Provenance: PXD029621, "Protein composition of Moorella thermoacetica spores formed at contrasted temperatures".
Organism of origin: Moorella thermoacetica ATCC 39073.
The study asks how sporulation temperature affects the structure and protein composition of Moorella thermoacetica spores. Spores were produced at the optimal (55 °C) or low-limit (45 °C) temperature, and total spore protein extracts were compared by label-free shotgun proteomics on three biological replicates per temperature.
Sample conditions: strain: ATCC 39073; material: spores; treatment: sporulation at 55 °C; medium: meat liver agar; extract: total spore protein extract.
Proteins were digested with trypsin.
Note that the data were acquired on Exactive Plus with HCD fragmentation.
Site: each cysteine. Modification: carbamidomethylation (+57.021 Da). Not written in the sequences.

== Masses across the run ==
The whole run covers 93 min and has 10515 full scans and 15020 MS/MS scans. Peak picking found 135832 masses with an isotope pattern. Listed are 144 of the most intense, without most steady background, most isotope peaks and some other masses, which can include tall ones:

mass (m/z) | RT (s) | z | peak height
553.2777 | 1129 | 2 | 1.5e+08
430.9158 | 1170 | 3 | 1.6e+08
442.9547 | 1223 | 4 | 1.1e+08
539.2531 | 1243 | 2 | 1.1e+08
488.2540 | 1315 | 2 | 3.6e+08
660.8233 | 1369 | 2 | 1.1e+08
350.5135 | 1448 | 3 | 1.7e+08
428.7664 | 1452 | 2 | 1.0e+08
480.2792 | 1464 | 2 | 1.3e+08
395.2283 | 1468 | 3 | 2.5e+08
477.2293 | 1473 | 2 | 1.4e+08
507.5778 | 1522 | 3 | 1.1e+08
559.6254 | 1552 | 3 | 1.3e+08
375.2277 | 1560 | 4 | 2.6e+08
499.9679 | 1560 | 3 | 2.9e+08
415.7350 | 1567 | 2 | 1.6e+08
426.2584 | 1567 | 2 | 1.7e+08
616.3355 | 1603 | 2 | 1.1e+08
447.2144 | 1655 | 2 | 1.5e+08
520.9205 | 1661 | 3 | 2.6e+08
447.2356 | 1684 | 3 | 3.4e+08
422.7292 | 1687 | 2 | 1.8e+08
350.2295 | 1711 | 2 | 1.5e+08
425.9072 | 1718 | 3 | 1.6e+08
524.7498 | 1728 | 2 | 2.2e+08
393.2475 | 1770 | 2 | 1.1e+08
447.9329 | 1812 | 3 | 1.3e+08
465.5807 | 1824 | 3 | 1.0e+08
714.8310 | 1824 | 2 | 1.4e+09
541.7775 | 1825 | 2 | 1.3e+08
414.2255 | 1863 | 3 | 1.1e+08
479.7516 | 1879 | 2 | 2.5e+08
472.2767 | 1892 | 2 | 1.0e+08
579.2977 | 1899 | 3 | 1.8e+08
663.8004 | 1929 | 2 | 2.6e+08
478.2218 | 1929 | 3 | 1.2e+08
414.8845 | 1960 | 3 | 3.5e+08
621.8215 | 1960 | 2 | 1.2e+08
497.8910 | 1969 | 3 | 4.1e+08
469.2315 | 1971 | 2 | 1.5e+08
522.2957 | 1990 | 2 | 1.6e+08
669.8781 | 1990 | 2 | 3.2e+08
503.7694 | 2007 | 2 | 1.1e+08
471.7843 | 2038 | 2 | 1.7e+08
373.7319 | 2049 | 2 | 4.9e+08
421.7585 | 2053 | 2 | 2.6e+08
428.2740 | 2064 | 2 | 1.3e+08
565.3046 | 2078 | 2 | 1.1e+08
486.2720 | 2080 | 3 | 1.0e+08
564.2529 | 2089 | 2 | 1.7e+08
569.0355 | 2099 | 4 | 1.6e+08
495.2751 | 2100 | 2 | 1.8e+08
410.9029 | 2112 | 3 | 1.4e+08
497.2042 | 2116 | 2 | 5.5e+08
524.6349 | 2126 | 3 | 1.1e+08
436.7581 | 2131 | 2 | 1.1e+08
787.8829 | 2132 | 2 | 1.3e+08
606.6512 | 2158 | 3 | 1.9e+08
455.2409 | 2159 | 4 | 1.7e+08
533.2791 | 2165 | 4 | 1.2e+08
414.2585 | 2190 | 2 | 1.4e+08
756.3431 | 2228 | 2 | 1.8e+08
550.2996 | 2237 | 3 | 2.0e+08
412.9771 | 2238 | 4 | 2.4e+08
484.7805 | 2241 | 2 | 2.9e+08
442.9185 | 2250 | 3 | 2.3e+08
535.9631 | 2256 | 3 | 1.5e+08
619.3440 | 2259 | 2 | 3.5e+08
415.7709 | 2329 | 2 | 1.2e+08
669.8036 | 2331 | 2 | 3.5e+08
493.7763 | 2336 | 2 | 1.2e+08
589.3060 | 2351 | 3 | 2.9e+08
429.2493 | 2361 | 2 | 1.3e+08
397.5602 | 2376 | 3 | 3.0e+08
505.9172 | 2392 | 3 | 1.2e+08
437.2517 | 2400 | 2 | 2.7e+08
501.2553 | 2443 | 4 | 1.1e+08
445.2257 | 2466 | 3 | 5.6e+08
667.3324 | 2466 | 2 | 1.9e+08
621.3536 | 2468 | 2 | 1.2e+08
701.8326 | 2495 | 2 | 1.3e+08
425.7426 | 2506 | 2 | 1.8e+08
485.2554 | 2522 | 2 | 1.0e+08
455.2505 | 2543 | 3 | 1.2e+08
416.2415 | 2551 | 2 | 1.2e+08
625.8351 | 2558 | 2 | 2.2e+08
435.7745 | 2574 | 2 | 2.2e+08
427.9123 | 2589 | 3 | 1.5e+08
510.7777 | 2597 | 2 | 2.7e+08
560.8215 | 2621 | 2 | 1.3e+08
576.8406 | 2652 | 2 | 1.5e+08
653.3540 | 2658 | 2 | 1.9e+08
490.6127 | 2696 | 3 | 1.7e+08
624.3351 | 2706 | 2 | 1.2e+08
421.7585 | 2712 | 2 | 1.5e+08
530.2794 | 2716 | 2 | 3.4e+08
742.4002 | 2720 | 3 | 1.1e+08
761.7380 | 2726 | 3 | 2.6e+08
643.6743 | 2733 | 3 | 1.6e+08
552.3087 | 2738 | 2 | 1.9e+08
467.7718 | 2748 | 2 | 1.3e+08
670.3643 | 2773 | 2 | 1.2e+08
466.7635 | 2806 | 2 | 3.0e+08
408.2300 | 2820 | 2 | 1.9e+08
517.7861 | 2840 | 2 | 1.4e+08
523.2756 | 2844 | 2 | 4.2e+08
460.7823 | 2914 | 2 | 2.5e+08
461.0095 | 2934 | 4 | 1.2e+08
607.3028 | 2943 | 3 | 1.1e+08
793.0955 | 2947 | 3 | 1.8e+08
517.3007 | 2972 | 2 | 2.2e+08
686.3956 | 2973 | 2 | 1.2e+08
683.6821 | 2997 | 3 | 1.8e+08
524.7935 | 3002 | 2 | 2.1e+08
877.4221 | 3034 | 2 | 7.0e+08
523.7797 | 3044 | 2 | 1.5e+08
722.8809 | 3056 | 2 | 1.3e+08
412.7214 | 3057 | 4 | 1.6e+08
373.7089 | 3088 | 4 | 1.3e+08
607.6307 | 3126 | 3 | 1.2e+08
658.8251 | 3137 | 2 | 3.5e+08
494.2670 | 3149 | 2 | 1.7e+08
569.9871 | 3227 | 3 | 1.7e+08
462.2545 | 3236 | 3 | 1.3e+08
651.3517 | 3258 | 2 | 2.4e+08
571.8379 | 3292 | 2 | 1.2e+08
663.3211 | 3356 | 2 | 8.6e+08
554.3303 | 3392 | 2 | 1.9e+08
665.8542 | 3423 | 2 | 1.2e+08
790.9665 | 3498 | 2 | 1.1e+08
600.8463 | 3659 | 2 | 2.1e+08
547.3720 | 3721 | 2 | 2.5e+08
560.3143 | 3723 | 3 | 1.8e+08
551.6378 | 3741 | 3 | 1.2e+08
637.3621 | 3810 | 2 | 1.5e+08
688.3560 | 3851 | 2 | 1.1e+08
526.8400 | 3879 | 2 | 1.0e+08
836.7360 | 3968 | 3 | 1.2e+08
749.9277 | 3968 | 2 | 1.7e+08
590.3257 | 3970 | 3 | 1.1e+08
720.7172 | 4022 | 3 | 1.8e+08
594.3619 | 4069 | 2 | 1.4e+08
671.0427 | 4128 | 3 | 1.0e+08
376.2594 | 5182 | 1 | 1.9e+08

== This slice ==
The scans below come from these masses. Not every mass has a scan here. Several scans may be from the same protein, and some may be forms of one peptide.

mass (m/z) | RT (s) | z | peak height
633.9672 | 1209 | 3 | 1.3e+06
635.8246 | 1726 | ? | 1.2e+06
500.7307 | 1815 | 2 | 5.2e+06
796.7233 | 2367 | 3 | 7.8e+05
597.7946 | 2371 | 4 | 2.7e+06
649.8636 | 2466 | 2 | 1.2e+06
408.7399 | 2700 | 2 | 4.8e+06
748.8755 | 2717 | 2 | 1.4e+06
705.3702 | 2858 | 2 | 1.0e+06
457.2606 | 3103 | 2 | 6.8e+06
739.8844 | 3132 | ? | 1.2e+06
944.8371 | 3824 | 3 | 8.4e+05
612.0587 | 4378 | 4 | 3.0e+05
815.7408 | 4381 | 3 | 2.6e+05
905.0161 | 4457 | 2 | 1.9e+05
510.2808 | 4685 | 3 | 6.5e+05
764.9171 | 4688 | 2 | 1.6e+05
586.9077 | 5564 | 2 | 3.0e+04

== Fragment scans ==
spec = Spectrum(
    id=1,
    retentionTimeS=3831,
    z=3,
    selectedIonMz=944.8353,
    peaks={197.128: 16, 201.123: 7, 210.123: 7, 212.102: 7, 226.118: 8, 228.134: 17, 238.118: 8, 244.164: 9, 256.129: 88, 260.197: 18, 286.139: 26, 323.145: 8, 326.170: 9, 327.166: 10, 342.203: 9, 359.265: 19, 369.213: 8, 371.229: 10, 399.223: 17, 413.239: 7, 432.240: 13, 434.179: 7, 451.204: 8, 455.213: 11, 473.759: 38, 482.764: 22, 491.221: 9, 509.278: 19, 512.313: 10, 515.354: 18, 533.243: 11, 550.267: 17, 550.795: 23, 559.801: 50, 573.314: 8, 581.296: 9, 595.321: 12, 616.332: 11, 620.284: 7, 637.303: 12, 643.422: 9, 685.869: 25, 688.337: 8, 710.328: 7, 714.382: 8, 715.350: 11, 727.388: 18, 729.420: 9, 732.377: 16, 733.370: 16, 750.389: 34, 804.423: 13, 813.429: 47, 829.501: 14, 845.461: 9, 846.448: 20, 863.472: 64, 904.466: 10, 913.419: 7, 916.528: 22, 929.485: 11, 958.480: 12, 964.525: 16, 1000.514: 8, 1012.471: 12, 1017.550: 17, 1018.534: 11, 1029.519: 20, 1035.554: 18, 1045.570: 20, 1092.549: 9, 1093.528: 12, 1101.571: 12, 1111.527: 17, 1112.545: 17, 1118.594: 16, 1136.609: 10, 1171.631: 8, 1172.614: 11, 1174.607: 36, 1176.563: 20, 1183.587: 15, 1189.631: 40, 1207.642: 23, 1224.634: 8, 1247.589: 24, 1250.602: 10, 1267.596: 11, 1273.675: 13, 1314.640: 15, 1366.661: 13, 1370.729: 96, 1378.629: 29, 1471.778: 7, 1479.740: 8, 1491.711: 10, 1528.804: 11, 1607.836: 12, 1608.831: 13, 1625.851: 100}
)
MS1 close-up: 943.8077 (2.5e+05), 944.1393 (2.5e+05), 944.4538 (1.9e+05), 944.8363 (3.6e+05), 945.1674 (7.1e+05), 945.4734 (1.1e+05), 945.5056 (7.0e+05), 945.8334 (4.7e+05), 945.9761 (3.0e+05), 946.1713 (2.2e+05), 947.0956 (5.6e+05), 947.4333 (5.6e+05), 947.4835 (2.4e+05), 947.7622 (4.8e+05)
Matched peaks: 260.197 (y2+ +IK), 359.265 (y3+ +V), 515.354 (y5+ +GV), 829.501 (y7+ +WQ), 916.528 (y8+ +S), 1045.570 (y9+ +E), 1174.607 (y10+ +E), 1273.675 (y11+ +V), 1370.729 (y12+ +P), 685.869 (y12++), 1471.778 (y13+ +T), 1528.804 (y14+ +G), 1625.851 (y15+ +P), 813.429 (y15++), 323.145 (b3+ +QGH), 451.204 (b4+ +Q), 550.267 (b5+ +V), 637.303 (b6+ +S), 750.389 (b7+ +L), 863.472 (b8+ +L), 432.240 (b8++), 964.525 (b9+ +T), 482.764 (b9++), 1035.554 (b10+ +A), 1136.609 (b11+ +T), 1207.642 (b12+ +A), 727.388 (y13-H2O++), 1607.836 (y15-H2O+), 1608.831 (y15-NH3+), 804.423 (y15-H2O++), 434.179 (b4-NH3+), 533.243 (b5-NH3+), 620.284 (b6-NH3+), 732.377 (b7-H2O+), 733.370 (b7-NH3+), 845.461 (b8-H2O+), 846.448 (b8-NH3+), 473.759 (b9-H2O++), 1017.550 (b10-H2O+), 1018.534 (b10-NH3+), 509.278 (b10-H2O++), 1118.594 (b11-H2O+), 559.801 (b11-H2O++), 1189.631 (b12-H2O+), 595.321 (b12-H2O++), 197.128 (internal-PV), 201.123 (internal-SL), 226.118 (internal-APG), 228.134 (internal-QV), 238.118 (internal-PGT-H2O), 256.129 (internal-PGT), 326.170 (internal-PVE), 327.166 (internal-TAPG), 455.213 (internal-PVEE), 581.296 (internal-PGTPVE)
Proposed peptides:
  QGHQVSLLTATAPGTPVEESWQGVVIK 99%
Source protein: Glycosyl transferase, group 1 (Moth_1365, Q2RIR1)
Probable co-eluting peptide: AVDLLMAM[Oxidation]ANDLGVDTPK, 2+, precursor 945.48. Ions: 244.164 (y2+), 286.139 (b3+), 399.223 (b4+), 616.332 (y6+), 714.382 (b7+), 958.480 (y9+), 1029.519 (y10+), 1176.563 (y11+), 1247.589 (y12+), 1378.629 (y13+), 1491.711 (y14+)

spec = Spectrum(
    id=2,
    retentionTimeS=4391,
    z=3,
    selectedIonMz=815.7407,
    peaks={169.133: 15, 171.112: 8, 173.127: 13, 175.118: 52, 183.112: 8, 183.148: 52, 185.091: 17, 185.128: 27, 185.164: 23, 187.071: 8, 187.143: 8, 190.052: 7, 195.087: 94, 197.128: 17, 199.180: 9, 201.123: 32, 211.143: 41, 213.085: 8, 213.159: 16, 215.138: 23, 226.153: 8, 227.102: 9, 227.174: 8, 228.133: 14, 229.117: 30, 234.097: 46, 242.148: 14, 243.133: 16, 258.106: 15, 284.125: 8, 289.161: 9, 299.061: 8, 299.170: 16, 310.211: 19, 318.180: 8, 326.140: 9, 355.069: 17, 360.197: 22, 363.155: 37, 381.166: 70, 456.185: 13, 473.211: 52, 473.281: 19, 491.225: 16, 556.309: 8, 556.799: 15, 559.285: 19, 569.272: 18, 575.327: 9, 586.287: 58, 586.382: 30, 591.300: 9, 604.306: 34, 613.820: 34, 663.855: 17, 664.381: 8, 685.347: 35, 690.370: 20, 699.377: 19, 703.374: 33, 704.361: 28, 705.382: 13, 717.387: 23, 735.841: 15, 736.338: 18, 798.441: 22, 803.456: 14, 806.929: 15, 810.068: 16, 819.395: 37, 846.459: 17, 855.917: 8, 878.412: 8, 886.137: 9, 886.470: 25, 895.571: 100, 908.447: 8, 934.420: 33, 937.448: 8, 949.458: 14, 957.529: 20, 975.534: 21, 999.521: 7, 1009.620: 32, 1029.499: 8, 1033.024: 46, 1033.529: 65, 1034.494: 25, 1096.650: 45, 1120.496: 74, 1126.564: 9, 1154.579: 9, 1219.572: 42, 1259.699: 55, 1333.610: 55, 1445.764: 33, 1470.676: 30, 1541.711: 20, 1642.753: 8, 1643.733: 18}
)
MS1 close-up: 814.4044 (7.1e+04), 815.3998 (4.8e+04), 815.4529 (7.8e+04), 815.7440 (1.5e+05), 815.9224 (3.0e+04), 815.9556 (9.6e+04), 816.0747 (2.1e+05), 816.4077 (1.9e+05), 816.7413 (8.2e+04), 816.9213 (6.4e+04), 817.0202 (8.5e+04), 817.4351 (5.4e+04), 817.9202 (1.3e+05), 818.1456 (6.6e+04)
Matched peaks: 175.118 (y1+ +R), 575.327 (y4+ +LWT), 704.361 (y5+ +E), 819.395 (y6+ +D), 934.420 (y7+ +D), 1120.496 (y8+ +W), 1219.572 (y9+ +V), 1333.610 (y10+ +N), 1470.676 (y11+ +H), 735.841 (y11++), 1541.711 (y12+ +A), 1642.753 (y13+ +T), 878.412 (y14++ +L), 1033.024 (y17++ +PLV), 1154.579 (y19++ +GW), 195.087 (b2+ +HG), 381.166 (b3+ +W), 591.300 (b5+ +PL), 690.370 (b6+ +V), 803.456 (b7+ +L), 975.534 (b9+ +TA), 556.799 (b10++ +H), 613.820 (b11++ +N), 363.155 (b3-H2O+), 957.529 (b9-H2O+), 810.068 (prec-NH3+++), 310.211 (internal-PLV), 736.338 (y11++ M+1), 1033.529 (y17++ M+1)
Proposed peptides:
  HGWPLVLTAHNVWDDELWTR 99%
Source protein: Glycosyl transferase, group 1 (Moth_1365, Q2RIR1)

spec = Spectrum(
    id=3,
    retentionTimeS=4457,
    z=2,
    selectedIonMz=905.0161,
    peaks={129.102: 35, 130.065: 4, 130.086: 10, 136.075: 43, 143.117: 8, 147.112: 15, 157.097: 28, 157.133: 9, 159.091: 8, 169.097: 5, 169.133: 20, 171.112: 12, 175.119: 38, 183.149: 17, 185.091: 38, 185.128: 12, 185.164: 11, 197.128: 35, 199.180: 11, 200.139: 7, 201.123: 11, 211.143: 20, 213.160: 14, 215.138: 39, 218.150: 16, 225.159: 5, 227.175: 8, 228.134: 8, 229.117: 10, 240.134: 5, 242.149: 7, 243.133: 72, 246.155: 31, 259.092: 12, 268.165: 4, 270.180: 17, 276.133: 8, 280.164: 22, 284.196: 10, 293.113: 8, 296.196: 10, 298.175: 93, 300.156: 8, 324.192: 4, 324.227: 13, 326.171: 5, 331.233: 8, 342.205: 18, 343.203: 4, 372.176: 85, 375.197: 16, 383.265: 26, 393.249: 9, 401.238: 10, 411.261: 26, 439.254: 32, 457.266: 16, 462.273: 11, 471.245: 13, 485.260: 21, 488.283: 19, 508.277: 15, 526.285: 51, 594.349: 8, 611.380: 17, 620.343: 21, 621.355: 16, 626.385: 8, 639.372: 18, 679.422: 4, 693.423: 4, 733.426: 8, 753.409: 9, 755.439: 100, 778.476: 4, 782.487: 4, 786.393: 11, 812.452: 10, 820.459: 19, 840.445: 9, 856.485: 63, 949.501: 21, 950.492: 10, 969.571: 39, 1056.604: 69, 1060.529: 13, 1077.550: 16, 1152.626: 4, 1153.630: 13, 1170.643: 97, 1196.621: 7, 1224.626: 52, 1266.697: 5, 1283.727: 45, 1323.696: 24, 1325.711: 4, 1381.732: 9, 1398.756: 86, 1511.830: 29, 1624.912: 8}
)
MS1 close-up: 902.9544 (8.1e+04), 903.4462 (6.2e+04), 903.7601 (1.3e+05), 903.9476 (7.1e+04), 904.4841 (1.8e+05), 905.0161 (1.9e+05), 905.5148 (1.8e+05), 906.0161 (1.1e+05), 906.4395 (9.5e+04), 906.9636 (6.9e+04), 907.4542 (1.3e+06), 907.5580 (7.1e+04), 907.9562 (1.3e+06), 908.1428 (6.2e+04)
Matched peaks: 175.119 (y1+ +R), 246.155 (y2+ +A), 375.197 (y3+ +E), 488.283 (y4+ +I), 755.439 (y7+ +PAV), 856.485 (y8+ +T), 969.571 (y9+ +L), 1056.604 (y10+ +S), 1170.643 (y11+ +N), 1283.727 (y12+ +L), 1398.756 (y13+ +D), 1511.830 (y14+ +L), 1624.912 (y15+ +L), 185.091 (b2+ +SP), 298.175 (b3+ +L), 411.261 (b4+ +L), 526.285 (b5+ +D), 639.372 (b6+ +L), 753.409 (b7+ +N), 840.445 (b8+ +S), 1152.626 (y11-H2O+), 1266.697 (y12-NH3+), 1381.732 (y13-NH3+), 280.164 (b3-H2O+), 393.249 (b4-H2O+), 508.277 (b5-H2O+), 621.355 (b6-H2O+), 157.097 (a2+), 270.180 (a3+), 383.265 (a4+), 812.452 (a8+), 143.117 (internal-AV-CO), 169.097 (internal-PA), 171.112 (internal-AV), 183.149 (internal-PL-CO), 185.164 (internal-VI-CO), 197.128 (internal-LT-H2O), 199.180 (internal-LL-CO), 200.139 (internal-LN-CO), 201.123 (internal-SL), 211.143 (internal-PL), 213.160 (internal-VI), 215.138 (internal-LT), 227.175 (internal-LL), 228.134 (internal-LN), 229.117 (internal-LD), 243.133 (internal-IE), 268.165 (internal-PAV), 284.196 (internal-AVI), 324.227 (internal-PLL), 439.254 (internal-PLLD)
Proposed peptides:
  SPLLDLNSLTPAVIEAR 90%
Source protein: Glycosyl transferase, group 1 (Moth_1365, Q2RIR1)

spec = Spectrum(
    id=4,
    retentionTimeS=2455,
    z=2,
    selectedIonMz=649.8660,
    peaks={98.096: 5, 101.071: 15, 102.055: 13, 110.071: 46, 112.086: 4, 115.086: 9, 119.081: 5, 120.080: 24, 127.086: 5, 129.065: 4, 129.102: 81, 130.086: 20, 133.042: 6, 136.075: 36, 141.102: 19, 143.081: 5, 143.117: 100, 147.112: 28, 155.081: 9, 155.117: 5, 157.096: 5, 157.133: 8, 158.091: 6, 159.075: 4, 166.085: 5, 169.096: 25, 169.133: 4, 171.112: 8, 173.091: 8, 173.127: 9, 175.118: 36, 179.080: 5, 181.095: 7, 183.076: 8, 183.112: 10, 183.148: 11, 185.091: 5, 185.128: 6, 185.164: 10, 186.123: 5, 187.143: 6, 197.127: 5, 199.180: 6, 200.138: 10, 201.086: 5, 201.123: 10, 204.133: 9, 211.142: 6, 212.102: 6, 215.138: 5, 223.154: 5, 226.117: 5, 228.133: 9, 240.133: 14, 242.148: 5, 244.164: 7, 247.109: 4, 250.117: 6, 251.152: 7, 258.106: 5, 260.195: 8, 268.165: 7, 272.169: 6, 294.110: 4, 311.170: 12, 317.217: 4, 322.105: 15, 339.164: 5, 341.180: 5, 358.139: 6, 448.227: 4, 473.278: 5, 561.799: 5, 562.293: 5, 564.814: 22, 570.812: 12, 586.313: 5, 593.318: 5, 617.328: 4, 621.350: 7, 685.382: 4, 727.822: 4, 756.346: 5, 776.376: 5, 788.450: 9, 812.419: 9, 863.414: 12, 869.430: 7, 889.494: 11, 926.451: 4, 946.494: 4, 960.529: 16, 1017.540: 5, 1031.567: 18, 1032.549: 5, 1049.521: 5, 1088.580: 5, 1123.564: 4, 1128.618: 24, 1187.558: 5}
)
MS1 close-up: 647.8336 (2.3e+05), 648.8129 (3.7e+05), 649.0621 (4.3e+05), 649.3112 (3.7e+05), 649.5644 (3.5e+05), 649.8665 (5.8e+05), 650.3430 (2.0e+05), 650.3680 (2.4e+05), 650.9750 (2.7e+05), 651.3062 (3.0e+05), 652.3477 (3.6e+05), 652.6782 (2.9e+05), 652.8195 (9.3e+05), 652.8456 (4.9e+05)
Matched peaks: 175.118 (y1+ +R), 960.529 (y8+), 1031.567 (y9+ +A), 1128.618 (y10+ +P), 564.814 (y10++), 171.112 (b2+ +VA), 268.165 (b3+ +P), 158.091 (y1-NH3+), 143.117 (a2+), 240.133 (internal-APA), 101.071 (Imm-Q), 112.086 (Imm-R-NH3)
Proposed peptides:
  VAPAQQMTLLAR 55%
  something else 45%
Source protein: Nucleotidyltransferase (Moth_1925, Q2RH64), if the peptide is right

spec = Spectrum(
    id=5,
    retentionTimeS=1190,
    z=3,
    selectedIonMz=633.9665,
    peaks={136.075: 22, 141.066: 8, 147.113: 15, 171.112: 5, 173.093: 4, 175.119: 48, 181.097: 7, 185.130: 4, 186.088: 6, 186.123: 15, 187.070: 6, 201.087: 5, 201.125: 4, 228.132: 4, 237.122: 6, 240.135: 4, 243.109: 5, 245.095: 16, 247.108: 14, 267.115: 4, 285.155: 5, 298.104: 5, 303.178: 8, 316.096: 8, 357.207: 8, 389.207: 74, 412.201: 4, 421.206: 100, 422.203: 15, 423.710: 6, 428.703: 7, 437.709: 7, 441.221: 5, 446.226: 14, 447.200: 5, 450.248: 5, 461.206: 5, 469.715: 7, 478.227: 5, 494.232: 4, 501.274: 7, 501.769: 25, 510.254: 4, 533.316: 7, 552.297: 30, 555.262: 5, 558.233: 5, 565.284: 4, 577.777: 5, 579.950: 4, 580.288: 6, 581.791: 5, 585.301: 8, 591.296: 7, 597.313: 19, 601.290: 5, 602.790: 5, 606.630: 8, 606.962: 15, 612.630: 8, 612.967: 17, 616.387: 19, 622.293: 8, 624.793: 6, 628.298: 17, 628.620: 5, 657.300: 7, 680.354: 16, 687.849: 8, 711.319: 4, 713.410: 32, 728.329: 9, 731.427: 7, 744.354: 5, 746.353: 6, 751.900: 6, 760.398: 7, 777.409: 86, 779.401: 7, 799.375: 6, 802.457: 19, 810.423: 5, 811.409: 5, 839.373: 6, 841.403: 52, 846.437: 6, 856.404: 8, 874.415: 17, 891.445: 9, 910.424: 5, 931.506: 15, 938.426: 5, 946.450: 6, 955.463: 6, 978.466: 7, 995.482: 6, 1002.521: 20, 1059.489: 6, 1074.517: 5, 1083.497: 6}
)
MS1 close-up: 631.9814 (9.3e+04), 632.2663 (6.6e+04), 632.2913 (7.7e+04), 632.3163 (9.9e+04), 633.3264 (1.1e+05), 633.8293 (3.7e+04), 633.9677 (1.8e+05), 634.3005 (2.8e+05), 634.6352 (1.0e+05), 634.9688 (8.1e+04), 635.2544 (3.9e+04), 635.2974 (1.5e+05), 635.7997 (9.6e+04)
Matched peaks: none made
Proposed peptides: not identified

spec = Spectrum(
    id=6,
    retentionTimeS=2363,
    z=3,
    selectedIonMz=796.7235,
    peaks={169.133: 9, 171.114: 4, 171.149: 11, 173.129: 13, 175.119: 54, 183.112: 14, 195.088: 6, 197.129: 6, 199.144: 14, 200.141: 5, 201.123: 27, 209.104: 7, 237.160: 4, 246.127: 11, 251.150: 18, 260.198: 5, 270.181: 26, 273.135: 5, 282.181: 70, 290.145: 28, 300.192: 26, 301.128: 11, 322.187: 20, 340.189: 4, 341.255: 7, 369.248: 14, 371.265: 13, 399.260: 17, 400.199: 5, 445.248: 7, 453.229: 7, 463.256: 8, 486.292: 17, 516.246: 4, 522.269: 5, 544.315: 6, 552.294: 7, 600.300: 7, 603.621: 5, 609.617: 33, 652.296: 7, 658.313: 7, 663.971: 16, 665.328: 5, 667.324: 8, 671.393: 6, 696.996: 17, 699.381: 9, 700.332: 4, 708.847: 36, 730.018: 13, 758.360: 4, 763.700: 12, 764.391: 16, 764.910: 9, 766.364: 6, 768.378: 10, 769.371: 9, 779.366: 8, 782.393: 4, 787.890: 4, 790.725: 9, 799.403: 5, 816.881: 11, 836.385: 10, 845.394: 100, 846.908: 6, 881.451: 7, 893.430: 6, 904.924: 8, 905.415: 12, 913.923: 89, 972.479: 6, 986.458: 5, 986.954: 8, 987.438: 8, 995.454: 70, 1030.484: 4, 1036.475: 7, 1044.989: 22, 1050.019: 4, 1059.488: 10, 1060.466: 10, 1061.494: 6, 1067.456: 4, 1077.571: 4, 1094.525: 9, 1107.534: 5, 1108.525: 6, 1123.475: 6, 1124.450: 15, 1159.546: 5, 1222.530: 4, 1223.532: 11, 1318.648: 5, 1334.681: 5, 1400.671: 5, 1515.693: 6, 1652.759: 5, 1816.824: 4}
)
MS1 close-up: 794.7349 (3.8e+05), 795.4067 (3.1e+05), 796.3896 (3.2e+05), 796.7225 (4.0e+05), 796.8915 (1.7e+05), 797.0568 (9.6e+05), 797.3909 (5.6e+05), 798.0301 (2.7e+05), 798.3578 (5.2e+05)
Matched peaks: 175.119 (y1+ +R), 290.145 (y2+ +D), 516.246 (y4+ +PE), 700.332 (y6+ +PS), 708.847 (y12++), 766.364 (y13++ +D), 816.881 (y14++ +T), 845.394 (y15++ +G), 913.923 (y16++ +H), 995.454 (y17++ +Y), 1044.989 (y18++ +V), 696.996 (y18+++), 1094.525 (y19++ +V), 730.018 (y19+++), 763.700 (y20+++ +T), 201.123 (b2+ +VT), 300.192 (b3+ +V), 399.260 (b4+ +V), 699.381 (b6+ +YH), 972.479 (b9+ +GTD), 1050.019 (b19++), 1107.534 (b20++ +D), 779.366 (y7-H2O+), 836.385 (y15-H2O++), 904.924 (y16-H2O++), 905.415 (y16-NH3++), 986.458 (y17-H2O++), 1036.475 (y18-NH3++), 183.112 (b2-H2O+), 282.181 (b3-H2O+), 544.315 (b5-H2O+), 787.890 (b14-NH3++), 173.129 (a2+), 371.265 (a4+), 790.725 (prec-H2O+++), 171.149 (internal-VV-CO), 195.088 (internal-HG), 199.144 (internal-VV), 273.135 (internal-YH-CO), 301.128 (internal-YH), 400.199 (internal-VYH), 463.256 (internal-TVVY), 986.954 (y17-H2O++ M+1)
Proposed peptides:
  VTVVYHGTDTNTFRPPSPEDR 99%
Source protein: Glycosyl transferase, group 1 (Moth_1365, Q2RIR1)

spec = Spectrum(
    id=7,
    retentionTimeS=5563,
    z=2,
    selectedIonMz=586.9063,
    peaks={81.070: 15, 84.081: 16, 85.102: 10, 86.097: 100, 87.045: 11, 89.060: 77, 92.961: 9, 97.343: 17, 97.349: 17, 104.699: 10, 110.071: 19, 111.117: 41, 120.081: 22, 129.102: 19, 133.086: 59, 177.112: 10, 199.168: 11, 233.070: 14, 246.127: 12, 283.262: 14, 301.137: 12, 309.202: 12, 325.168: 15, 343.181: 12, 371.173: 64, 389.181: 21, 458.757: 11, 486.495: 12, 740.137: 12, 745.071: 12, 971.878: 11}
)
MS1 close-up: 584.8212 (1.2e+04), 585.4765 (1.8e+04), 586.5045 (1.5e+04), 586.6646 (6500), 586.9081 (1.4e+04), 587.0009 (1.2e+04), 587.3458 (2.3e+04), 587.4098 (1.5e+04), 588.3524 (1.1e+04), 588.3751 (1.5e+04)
Matched peaks: none made
Proposed peptides: no reliable match

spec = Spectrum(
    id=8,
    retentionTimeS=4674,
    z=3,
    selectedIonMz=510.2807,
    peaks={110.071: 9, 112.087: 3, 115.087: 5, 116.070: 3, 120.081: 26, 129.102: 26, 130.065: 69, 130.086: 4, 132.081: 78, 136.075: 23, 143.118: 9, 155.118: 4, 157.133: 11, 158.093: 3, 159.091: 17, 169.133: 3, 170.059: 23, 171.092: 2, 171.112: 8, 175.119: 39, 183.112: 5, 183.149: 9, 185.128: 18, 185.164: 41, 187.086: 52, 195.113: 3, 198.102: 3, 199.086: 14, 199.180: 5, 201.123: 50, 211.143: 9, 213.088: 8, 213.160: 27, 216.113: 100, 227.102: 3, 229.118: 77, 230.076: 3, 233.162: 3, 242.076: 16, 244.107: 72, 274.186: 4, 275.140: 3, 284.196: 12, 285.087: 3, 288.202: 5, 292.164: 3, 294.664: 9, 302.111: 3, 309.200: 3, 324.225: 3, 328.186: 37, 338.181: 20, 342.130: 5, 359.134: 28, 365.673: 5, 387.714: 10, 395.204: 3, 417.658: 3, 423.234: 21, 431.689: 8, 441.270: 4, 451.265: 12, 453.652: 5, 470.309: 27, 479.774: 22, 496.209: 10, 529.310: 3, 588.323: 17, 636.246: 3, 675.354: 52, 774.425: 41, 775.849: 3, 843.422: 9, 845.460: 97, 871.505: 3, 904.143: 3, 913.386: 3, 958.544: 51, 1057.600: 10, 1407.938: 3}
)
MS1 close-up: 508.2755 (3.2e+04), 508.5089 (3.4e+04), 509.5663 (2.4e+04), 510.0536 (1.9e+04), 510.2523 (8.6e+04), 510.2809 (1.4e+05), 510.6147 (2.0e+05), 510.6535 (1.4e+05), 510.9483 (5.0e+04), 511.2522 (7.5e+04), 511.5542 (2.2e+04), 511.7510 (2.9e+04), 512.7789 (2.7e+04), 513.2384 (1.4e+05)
Matched peaks: 175.119 (y1+ +R), 288.202 (y2+ +I), 451.265 (y3+ +Y), 588.323 (y4+ +H), 294.664 (y4++), 675.354 (y5+ +S), 338.181 (y5++), 774.425 (y6+ +V), 387.714 (y6++), 845.460 (y7+ +A), 423.234 (y7++), 958.544 (y8+ +I), 479.774 (y8++), 529.310 (y9++ +V), 244.107 (b2+ +GW), 359.134 (b3+ +D), 158.093 (y1-NH3+), 216.113 (a2+), 143.118 (internal-AV-CO), 157.133 (internal-IA-CO), 171.112 (internal-AV), 185.128 (internal-IA), 185.164 (internal-LV-CO), 201.123 (internal-DL-CO), 213.160 (internal-LV), 229.118 (internal-DL), 284.196 (internal-VIA), 302.111 (internal-WD), 328.186 (internal-DLV), 395.204 (internal-AVSH), 441.270 (internal-DLVI), 110.071 (Imm-H), 112.087 (Imm-R-NH3), 136.075 (Imm-Y), 159.091 (Imm-W)
Proposed peptides:
  GWDLVIAVSHYIR 99%
Source protein: Glycosyl transferase, group 1 (Moth_1365, Q2RIR1)

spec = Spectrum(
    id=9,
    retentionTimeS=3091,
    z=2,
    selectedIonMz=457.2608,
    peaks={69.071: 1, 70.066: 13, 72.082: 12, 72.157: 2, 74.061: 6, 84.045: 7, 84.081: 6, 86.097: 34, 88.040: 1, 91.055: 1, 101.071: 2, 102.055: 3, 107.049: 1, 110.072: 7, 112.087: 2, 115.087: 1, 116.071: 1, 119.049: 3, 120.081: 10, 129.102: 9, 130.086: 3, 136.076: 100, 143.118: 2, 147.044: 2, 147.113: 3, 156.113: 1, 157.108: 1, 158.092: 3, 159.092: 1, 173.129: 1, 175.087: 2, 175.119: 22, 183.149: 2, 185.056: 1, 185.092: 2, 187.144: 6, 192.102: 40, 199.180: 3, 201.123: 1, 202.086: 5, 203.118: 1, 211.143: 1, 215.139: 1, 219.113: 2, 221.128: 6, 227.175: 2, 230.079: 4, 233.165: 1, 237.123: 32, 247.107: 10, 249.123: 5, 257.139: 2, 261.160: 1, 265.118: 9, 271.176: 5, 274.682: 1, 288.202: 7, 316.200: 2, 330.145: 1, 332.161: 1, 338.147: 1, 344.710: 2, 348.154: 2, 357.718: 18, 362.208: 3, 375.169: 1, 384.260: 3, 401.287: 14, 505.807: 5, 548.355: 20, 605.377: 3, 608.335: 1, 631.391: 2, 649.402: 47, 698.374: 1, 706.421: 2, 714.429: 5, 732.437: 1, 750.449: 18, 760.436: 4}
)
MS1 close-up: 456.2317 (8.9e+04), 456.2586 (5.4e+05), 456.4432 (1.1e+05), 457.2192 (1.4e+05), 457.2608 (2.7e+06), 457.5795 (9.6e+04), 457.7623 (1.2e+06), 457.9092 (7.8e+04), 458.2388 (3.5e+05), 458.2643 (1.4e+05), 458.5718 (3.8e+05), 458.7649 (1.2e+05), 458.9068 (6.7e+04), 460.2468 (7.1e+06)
Matched peaks: 175.119 (y1+ +R), 288.202 (y2+ +L), 401.287 (y3+ +L), 548.355 (y4+ +F), 274.682 (y4++), 649.402 (y5+ +T), 750.449 (y6+ +T), 265.118 (b2+ +YT), 157.108 (y1-H2O+), 158.092 (y1-NH3+), 271.176 (y2-NH3+), 384.260 (y3-NH3+), 631.391 (y5-H2O+), 316.200 (y5-H2O++), 732.437 (y6-H2O+), 247.107 (b2-H2O+), 348.154 (b3-H2O+), 237.123 (a2+), 199.180 (internal-LL-CO), 221.128 (internal-TF-CO), 227.175 (internal-LL), 233.165 (internal-FL-CO), 249.123 (internal-TF), 261.160 (internal-FL), 362.208 (internal-TFL), 74.061 (Imm-T), 86.097 (Imm-L/I), 112.087 (Imm-R-NH3), 120.081 (Imm-F), 136.076 (Imm-Y)
Proposed peptides:
  YTTFLLR 99%
Source protein: Glycosyl transferase, group 1 (Moth_1365, Q2RIR1)

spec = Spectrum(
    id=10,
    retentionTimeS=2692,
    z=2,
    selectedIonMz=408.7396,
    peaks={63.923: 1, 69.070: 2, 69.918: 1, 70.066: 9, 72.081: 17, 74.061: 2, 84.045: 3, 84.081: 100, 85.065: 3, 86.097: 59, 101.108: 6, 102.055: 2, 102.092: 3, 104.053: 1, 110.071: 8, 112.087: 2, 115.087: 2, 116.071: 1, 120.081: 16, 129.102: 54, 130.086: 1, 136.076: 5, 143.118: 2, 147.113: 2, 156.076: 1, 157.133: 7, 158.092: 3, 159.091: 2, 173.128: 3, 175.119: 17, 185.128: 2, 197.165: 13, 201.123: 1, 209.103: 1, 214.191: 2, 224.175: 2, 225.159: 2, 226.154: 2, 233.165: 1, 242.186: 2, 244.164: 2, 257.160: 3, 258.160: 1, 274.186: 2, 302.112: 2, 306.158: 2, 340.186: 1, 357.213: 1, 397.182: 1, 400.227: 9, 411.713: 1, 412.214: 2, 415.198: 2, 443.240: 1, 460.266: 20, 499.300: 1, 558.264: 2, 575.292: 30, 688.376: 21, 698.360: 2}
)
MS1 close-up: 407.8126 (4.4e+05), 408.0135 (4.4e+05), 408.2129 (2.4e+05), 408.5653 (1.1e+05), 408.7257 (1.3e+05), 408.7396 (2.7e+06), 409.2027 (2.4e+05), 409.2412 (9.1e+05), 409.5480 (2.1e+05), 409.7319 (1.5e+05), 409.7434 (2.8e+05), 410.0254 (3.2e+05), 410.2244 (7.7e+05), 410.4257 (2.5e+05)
Matched peaks: none made
Proposed peptides: no confident match

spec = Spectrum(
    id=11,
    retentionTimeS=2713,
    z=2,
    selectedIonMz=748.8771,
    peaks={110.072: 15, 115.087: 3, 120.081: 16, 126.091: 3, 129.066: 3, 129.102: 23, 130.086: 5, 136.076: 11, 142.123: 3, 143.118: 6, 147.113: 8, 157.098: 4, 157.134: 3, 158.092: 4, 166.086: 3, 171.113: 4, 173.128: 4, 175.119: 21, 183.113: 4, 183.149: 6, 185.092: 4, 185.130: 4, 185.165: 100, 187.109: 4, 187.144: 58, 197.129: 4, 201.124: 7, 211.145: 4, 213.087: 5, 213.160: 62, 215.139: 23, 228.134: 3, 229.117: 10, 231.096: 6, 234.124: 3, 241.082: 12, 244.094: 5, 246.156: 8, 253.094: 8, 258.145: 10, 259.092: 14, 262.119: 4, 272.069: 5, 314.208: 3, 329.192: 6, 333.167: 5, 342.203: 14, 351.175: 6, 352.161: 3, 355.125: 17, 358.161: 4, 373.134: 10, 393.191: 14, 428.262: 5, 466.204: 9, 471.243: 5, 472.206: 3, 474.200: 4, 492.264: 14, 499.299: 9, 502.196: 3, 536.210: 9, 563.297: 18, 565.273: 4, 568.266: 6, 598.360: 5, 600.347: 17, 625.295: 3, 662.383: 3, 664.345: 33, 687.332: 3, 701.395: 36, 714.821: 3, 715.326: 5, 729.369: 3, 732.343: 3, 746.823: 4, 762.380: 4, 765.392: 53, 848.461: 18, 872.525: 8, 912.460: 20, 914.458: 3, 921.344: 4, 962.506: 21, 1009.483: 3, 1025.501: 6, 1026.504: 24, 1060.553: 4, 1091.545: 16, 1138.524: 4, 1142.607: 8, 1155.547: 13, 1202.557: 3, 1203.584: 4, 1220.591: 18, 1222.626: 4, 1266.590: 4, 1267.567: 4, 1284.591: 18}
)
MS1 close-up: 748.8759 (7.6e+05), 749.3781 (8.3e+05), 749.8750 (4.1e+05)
Matched peaks: 175.119 (y1+ +R), 246.156 (y2+ +A), 393.191 (y3+ +M[Oxidation]), 492.264 (y4+ +V), 563.297 (y5+ +A), 664.345 (y6+ +T), 765.392 (y7+ +T), 912.460 (y8+ +F), 1026.504 (y9+ +N), 1155.547 (y10+ +E), 1284.591 (y11+ +E), 213.160 (b2+ +LV), 342.203 (b3+ +E), 471.243 (b4+ +E), 158.092 (y1-NH3+), 329.192 (y3-CH4SO+), 428.262 (y4-CH4SO+), 499.299 (y5-CH4SO+), 600.347 (y6-CH4SO+), 701.395 (y7-CH4SO+), 848.461 (y8-CH4SO+), 962.506 (y9-CH4SO+), 1009.483 (y9-NH3+), 1091.545 (y10-CH4SO+), 1138.524 (y10-NH3+), 1220.591 (y11-CH4SO+), 1266.590 (y11-H2O+), 1267.567 (y11-NH3+), 568.266 (b5-NH3+), 715.326 (b6-NH3+), 185.165 (a2+), 314.208 (a3+), 143.118 (internal-AV-CO), 171.113 (internal-AV), 201.124 (internal-VE-CO), 229.117 (internal-VE), 231.096 (internal-EE-CO), 234.124 (internal-NF-CO), 241.082 (internal-EE-H2O), 244.094 (internal-EN), 259.092 (internal-EE), 262.119 (internal-NF), 355.125 (internal-EEN-H2O), 358.161 (internal-VEE), 373.134 (internal-EEN), 472.206 (internal-VEEN), 120.081 (Imm-F)
Proposed peptides:
  LVEENFTTAVM[Oxidation]AR 99%
Source protein: Glycosyl transferase, group 1 (Moth_1365, Q2RIR1)

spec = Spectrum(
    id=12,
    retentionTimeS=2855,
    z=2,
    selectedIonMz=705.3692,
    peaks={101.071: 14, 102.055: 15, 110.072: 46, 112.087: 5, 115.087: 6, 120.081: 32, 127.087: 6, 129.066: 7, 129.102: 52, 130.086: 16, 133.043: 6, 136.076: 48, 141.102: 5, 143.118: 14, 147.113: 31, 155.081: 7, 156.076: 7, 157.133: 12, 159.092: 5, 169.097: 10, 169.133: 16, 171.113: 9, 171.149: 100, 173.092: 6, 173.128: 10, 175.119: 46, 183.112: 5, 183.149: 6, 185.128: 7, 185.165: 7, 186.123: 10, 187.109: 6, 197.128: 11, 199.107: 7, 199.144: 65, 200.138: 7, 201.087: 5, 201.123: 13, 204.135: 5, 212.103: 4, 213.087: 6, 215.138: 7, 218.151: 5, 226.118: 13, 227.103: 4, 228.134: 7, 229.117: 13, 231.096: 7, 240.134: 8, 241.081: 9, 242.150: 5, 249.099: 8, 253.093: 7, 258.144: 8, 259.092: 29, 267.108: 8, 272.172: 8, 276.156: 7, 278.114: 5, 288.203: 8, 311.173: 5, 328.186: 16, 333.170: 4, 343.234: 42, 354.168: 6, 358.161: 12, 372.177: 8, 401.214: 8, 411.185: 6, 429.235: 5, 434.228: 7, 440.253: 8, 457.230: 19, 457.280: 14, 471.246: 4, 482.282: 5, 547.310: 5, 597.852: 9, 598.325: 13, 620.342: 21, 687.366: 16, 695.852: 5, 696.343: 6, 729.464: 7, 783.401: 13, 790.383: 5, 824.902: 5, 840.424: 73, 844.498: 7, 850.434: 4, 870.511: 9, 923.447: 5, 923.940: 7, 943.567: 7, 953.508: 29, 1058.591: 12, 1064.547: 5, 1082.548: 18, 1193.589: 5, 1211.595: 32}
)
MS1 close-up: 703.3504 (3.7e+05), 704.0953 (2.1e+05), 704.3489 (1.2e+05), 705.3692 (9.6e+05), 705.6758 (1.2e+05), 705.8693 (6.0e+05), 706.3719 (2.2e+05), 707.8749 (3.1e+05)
Matched peaks: 147.113 (y1+ +K), 343.234 (y3+ +PV), 457.280 (y4+ +N), 620.342 (y5+ +Y), 783.401 (y6+ +Y), 840.424 (y7+ +G), 953.508 (y8+ +I), 1082.548 (y9+ +E), 1211.595 (y10+ +E), 199.144 (b2+ +VV), 328.186 (b3+ +E), 457.230 (b4+ +E), 129.102 (y1-H2O+), 130.086 (y1-NH3+), 440.253 (y4-NH3+), 1064.547 (y9-H2O+), 1193.589 (y10-H2O+), 171.149 (a2+), 429.235 (a4+), 143.118 (internal-IG-CO), 169.133 (internal-PV-CO), 171.113 (internal-IG), 197.128 (internal-PV), 201.123 (internal-VE-CO), 212.103 (internal-NP), 229.117 (internal-VE), 231.096 (internal-EE-CO), 241.081 (internal-EE-H2O), 259.092 (internal-EE), 278.114 (internal-YN), 311.173 (internal-NPV), 354.168 (internal-EEI-H2O), 358.161 (internal-VEE), 372.177 (internal-EEI), 471.246 (internal-VEEI), 102.055 (Imm-E), 136.076 (Imm-Y)
Proposed peptides:
  VVEEIGYYNPVK 99%
Source protein: Small ribosomal subunit protein bS16 (rpsP, Q2RJV7)

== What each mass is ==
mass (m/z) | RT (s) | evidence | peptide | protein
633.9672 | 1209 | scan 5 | no label | -
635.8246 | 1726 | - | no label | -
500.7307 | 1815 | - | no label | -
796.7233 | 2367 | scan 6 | VTVVYHGTDTNTFRPPSPEDR | Glycosyl transferase, group 1 (Q2RIR1)
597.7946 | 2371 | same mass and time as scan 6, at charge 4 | VTVVYHGTDTNTFRPPSPEDR | Glycosyl transferase, group 1 (Q2RIR1)
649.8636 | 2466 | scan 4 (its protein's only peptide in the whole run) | VAPAQQMTLLAR (uncertain) | Nucleotidyltransferase (Q2RH64), if the peptide is right (rests on one peptide)
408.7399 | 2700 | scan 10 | no label | -
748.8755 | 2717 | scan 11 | LVEENFTTAVM[Oxidation]AR | Glycosyl transferase, group 1 (Q2RIR1)
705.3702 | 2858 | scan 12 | VVEEIGYYNPVK | rpsP
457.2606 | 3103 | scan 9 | YTTFLLR | Glycosyl transferase, group 1 (Q2RIR1)
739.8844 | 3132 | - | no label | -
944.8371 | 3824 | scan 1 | QGHQVSLLTATAPGTPVEESWQGVVIK | Glycosyl transferase, group 1 (Q2RIR1)
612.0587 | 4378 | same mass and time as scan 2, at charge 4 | HGWPLVLTAHNVWDDELWTR | Glycosyl transferase, group 1 (Q2RIR1)
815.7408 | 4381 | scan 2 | HGWPLVLTAHNVWDDELWTR | Glycosyl transferase, group 1 (Q2RIR1)
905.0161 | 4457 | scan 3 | SPLLDLNSLTPAVIEAR | Glycosyl transferase, group 1 (Q2RIR1)
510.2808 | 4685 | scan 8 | GWDLVIAVSHYIR | Glycosyl transferase, group 1 (Q2RIR1)
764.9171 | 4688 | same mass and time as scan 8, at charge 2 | GWDLVIAVSHYIR | Glycosyl transferase, group 1 (Q2RIR1)
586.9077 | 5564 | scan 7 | no label | -

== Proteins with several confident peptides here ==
- Scans 1, 2, 3, 6, 8, 9 and 11: 7 peptides of Glycosyl transferase, group 1 (Moth_1365, Q2RIR1). These scans cover residues 31-57, 59-75, 118-137, 144-156, 169-189, 347-353 and 368-380 of its 396 residues.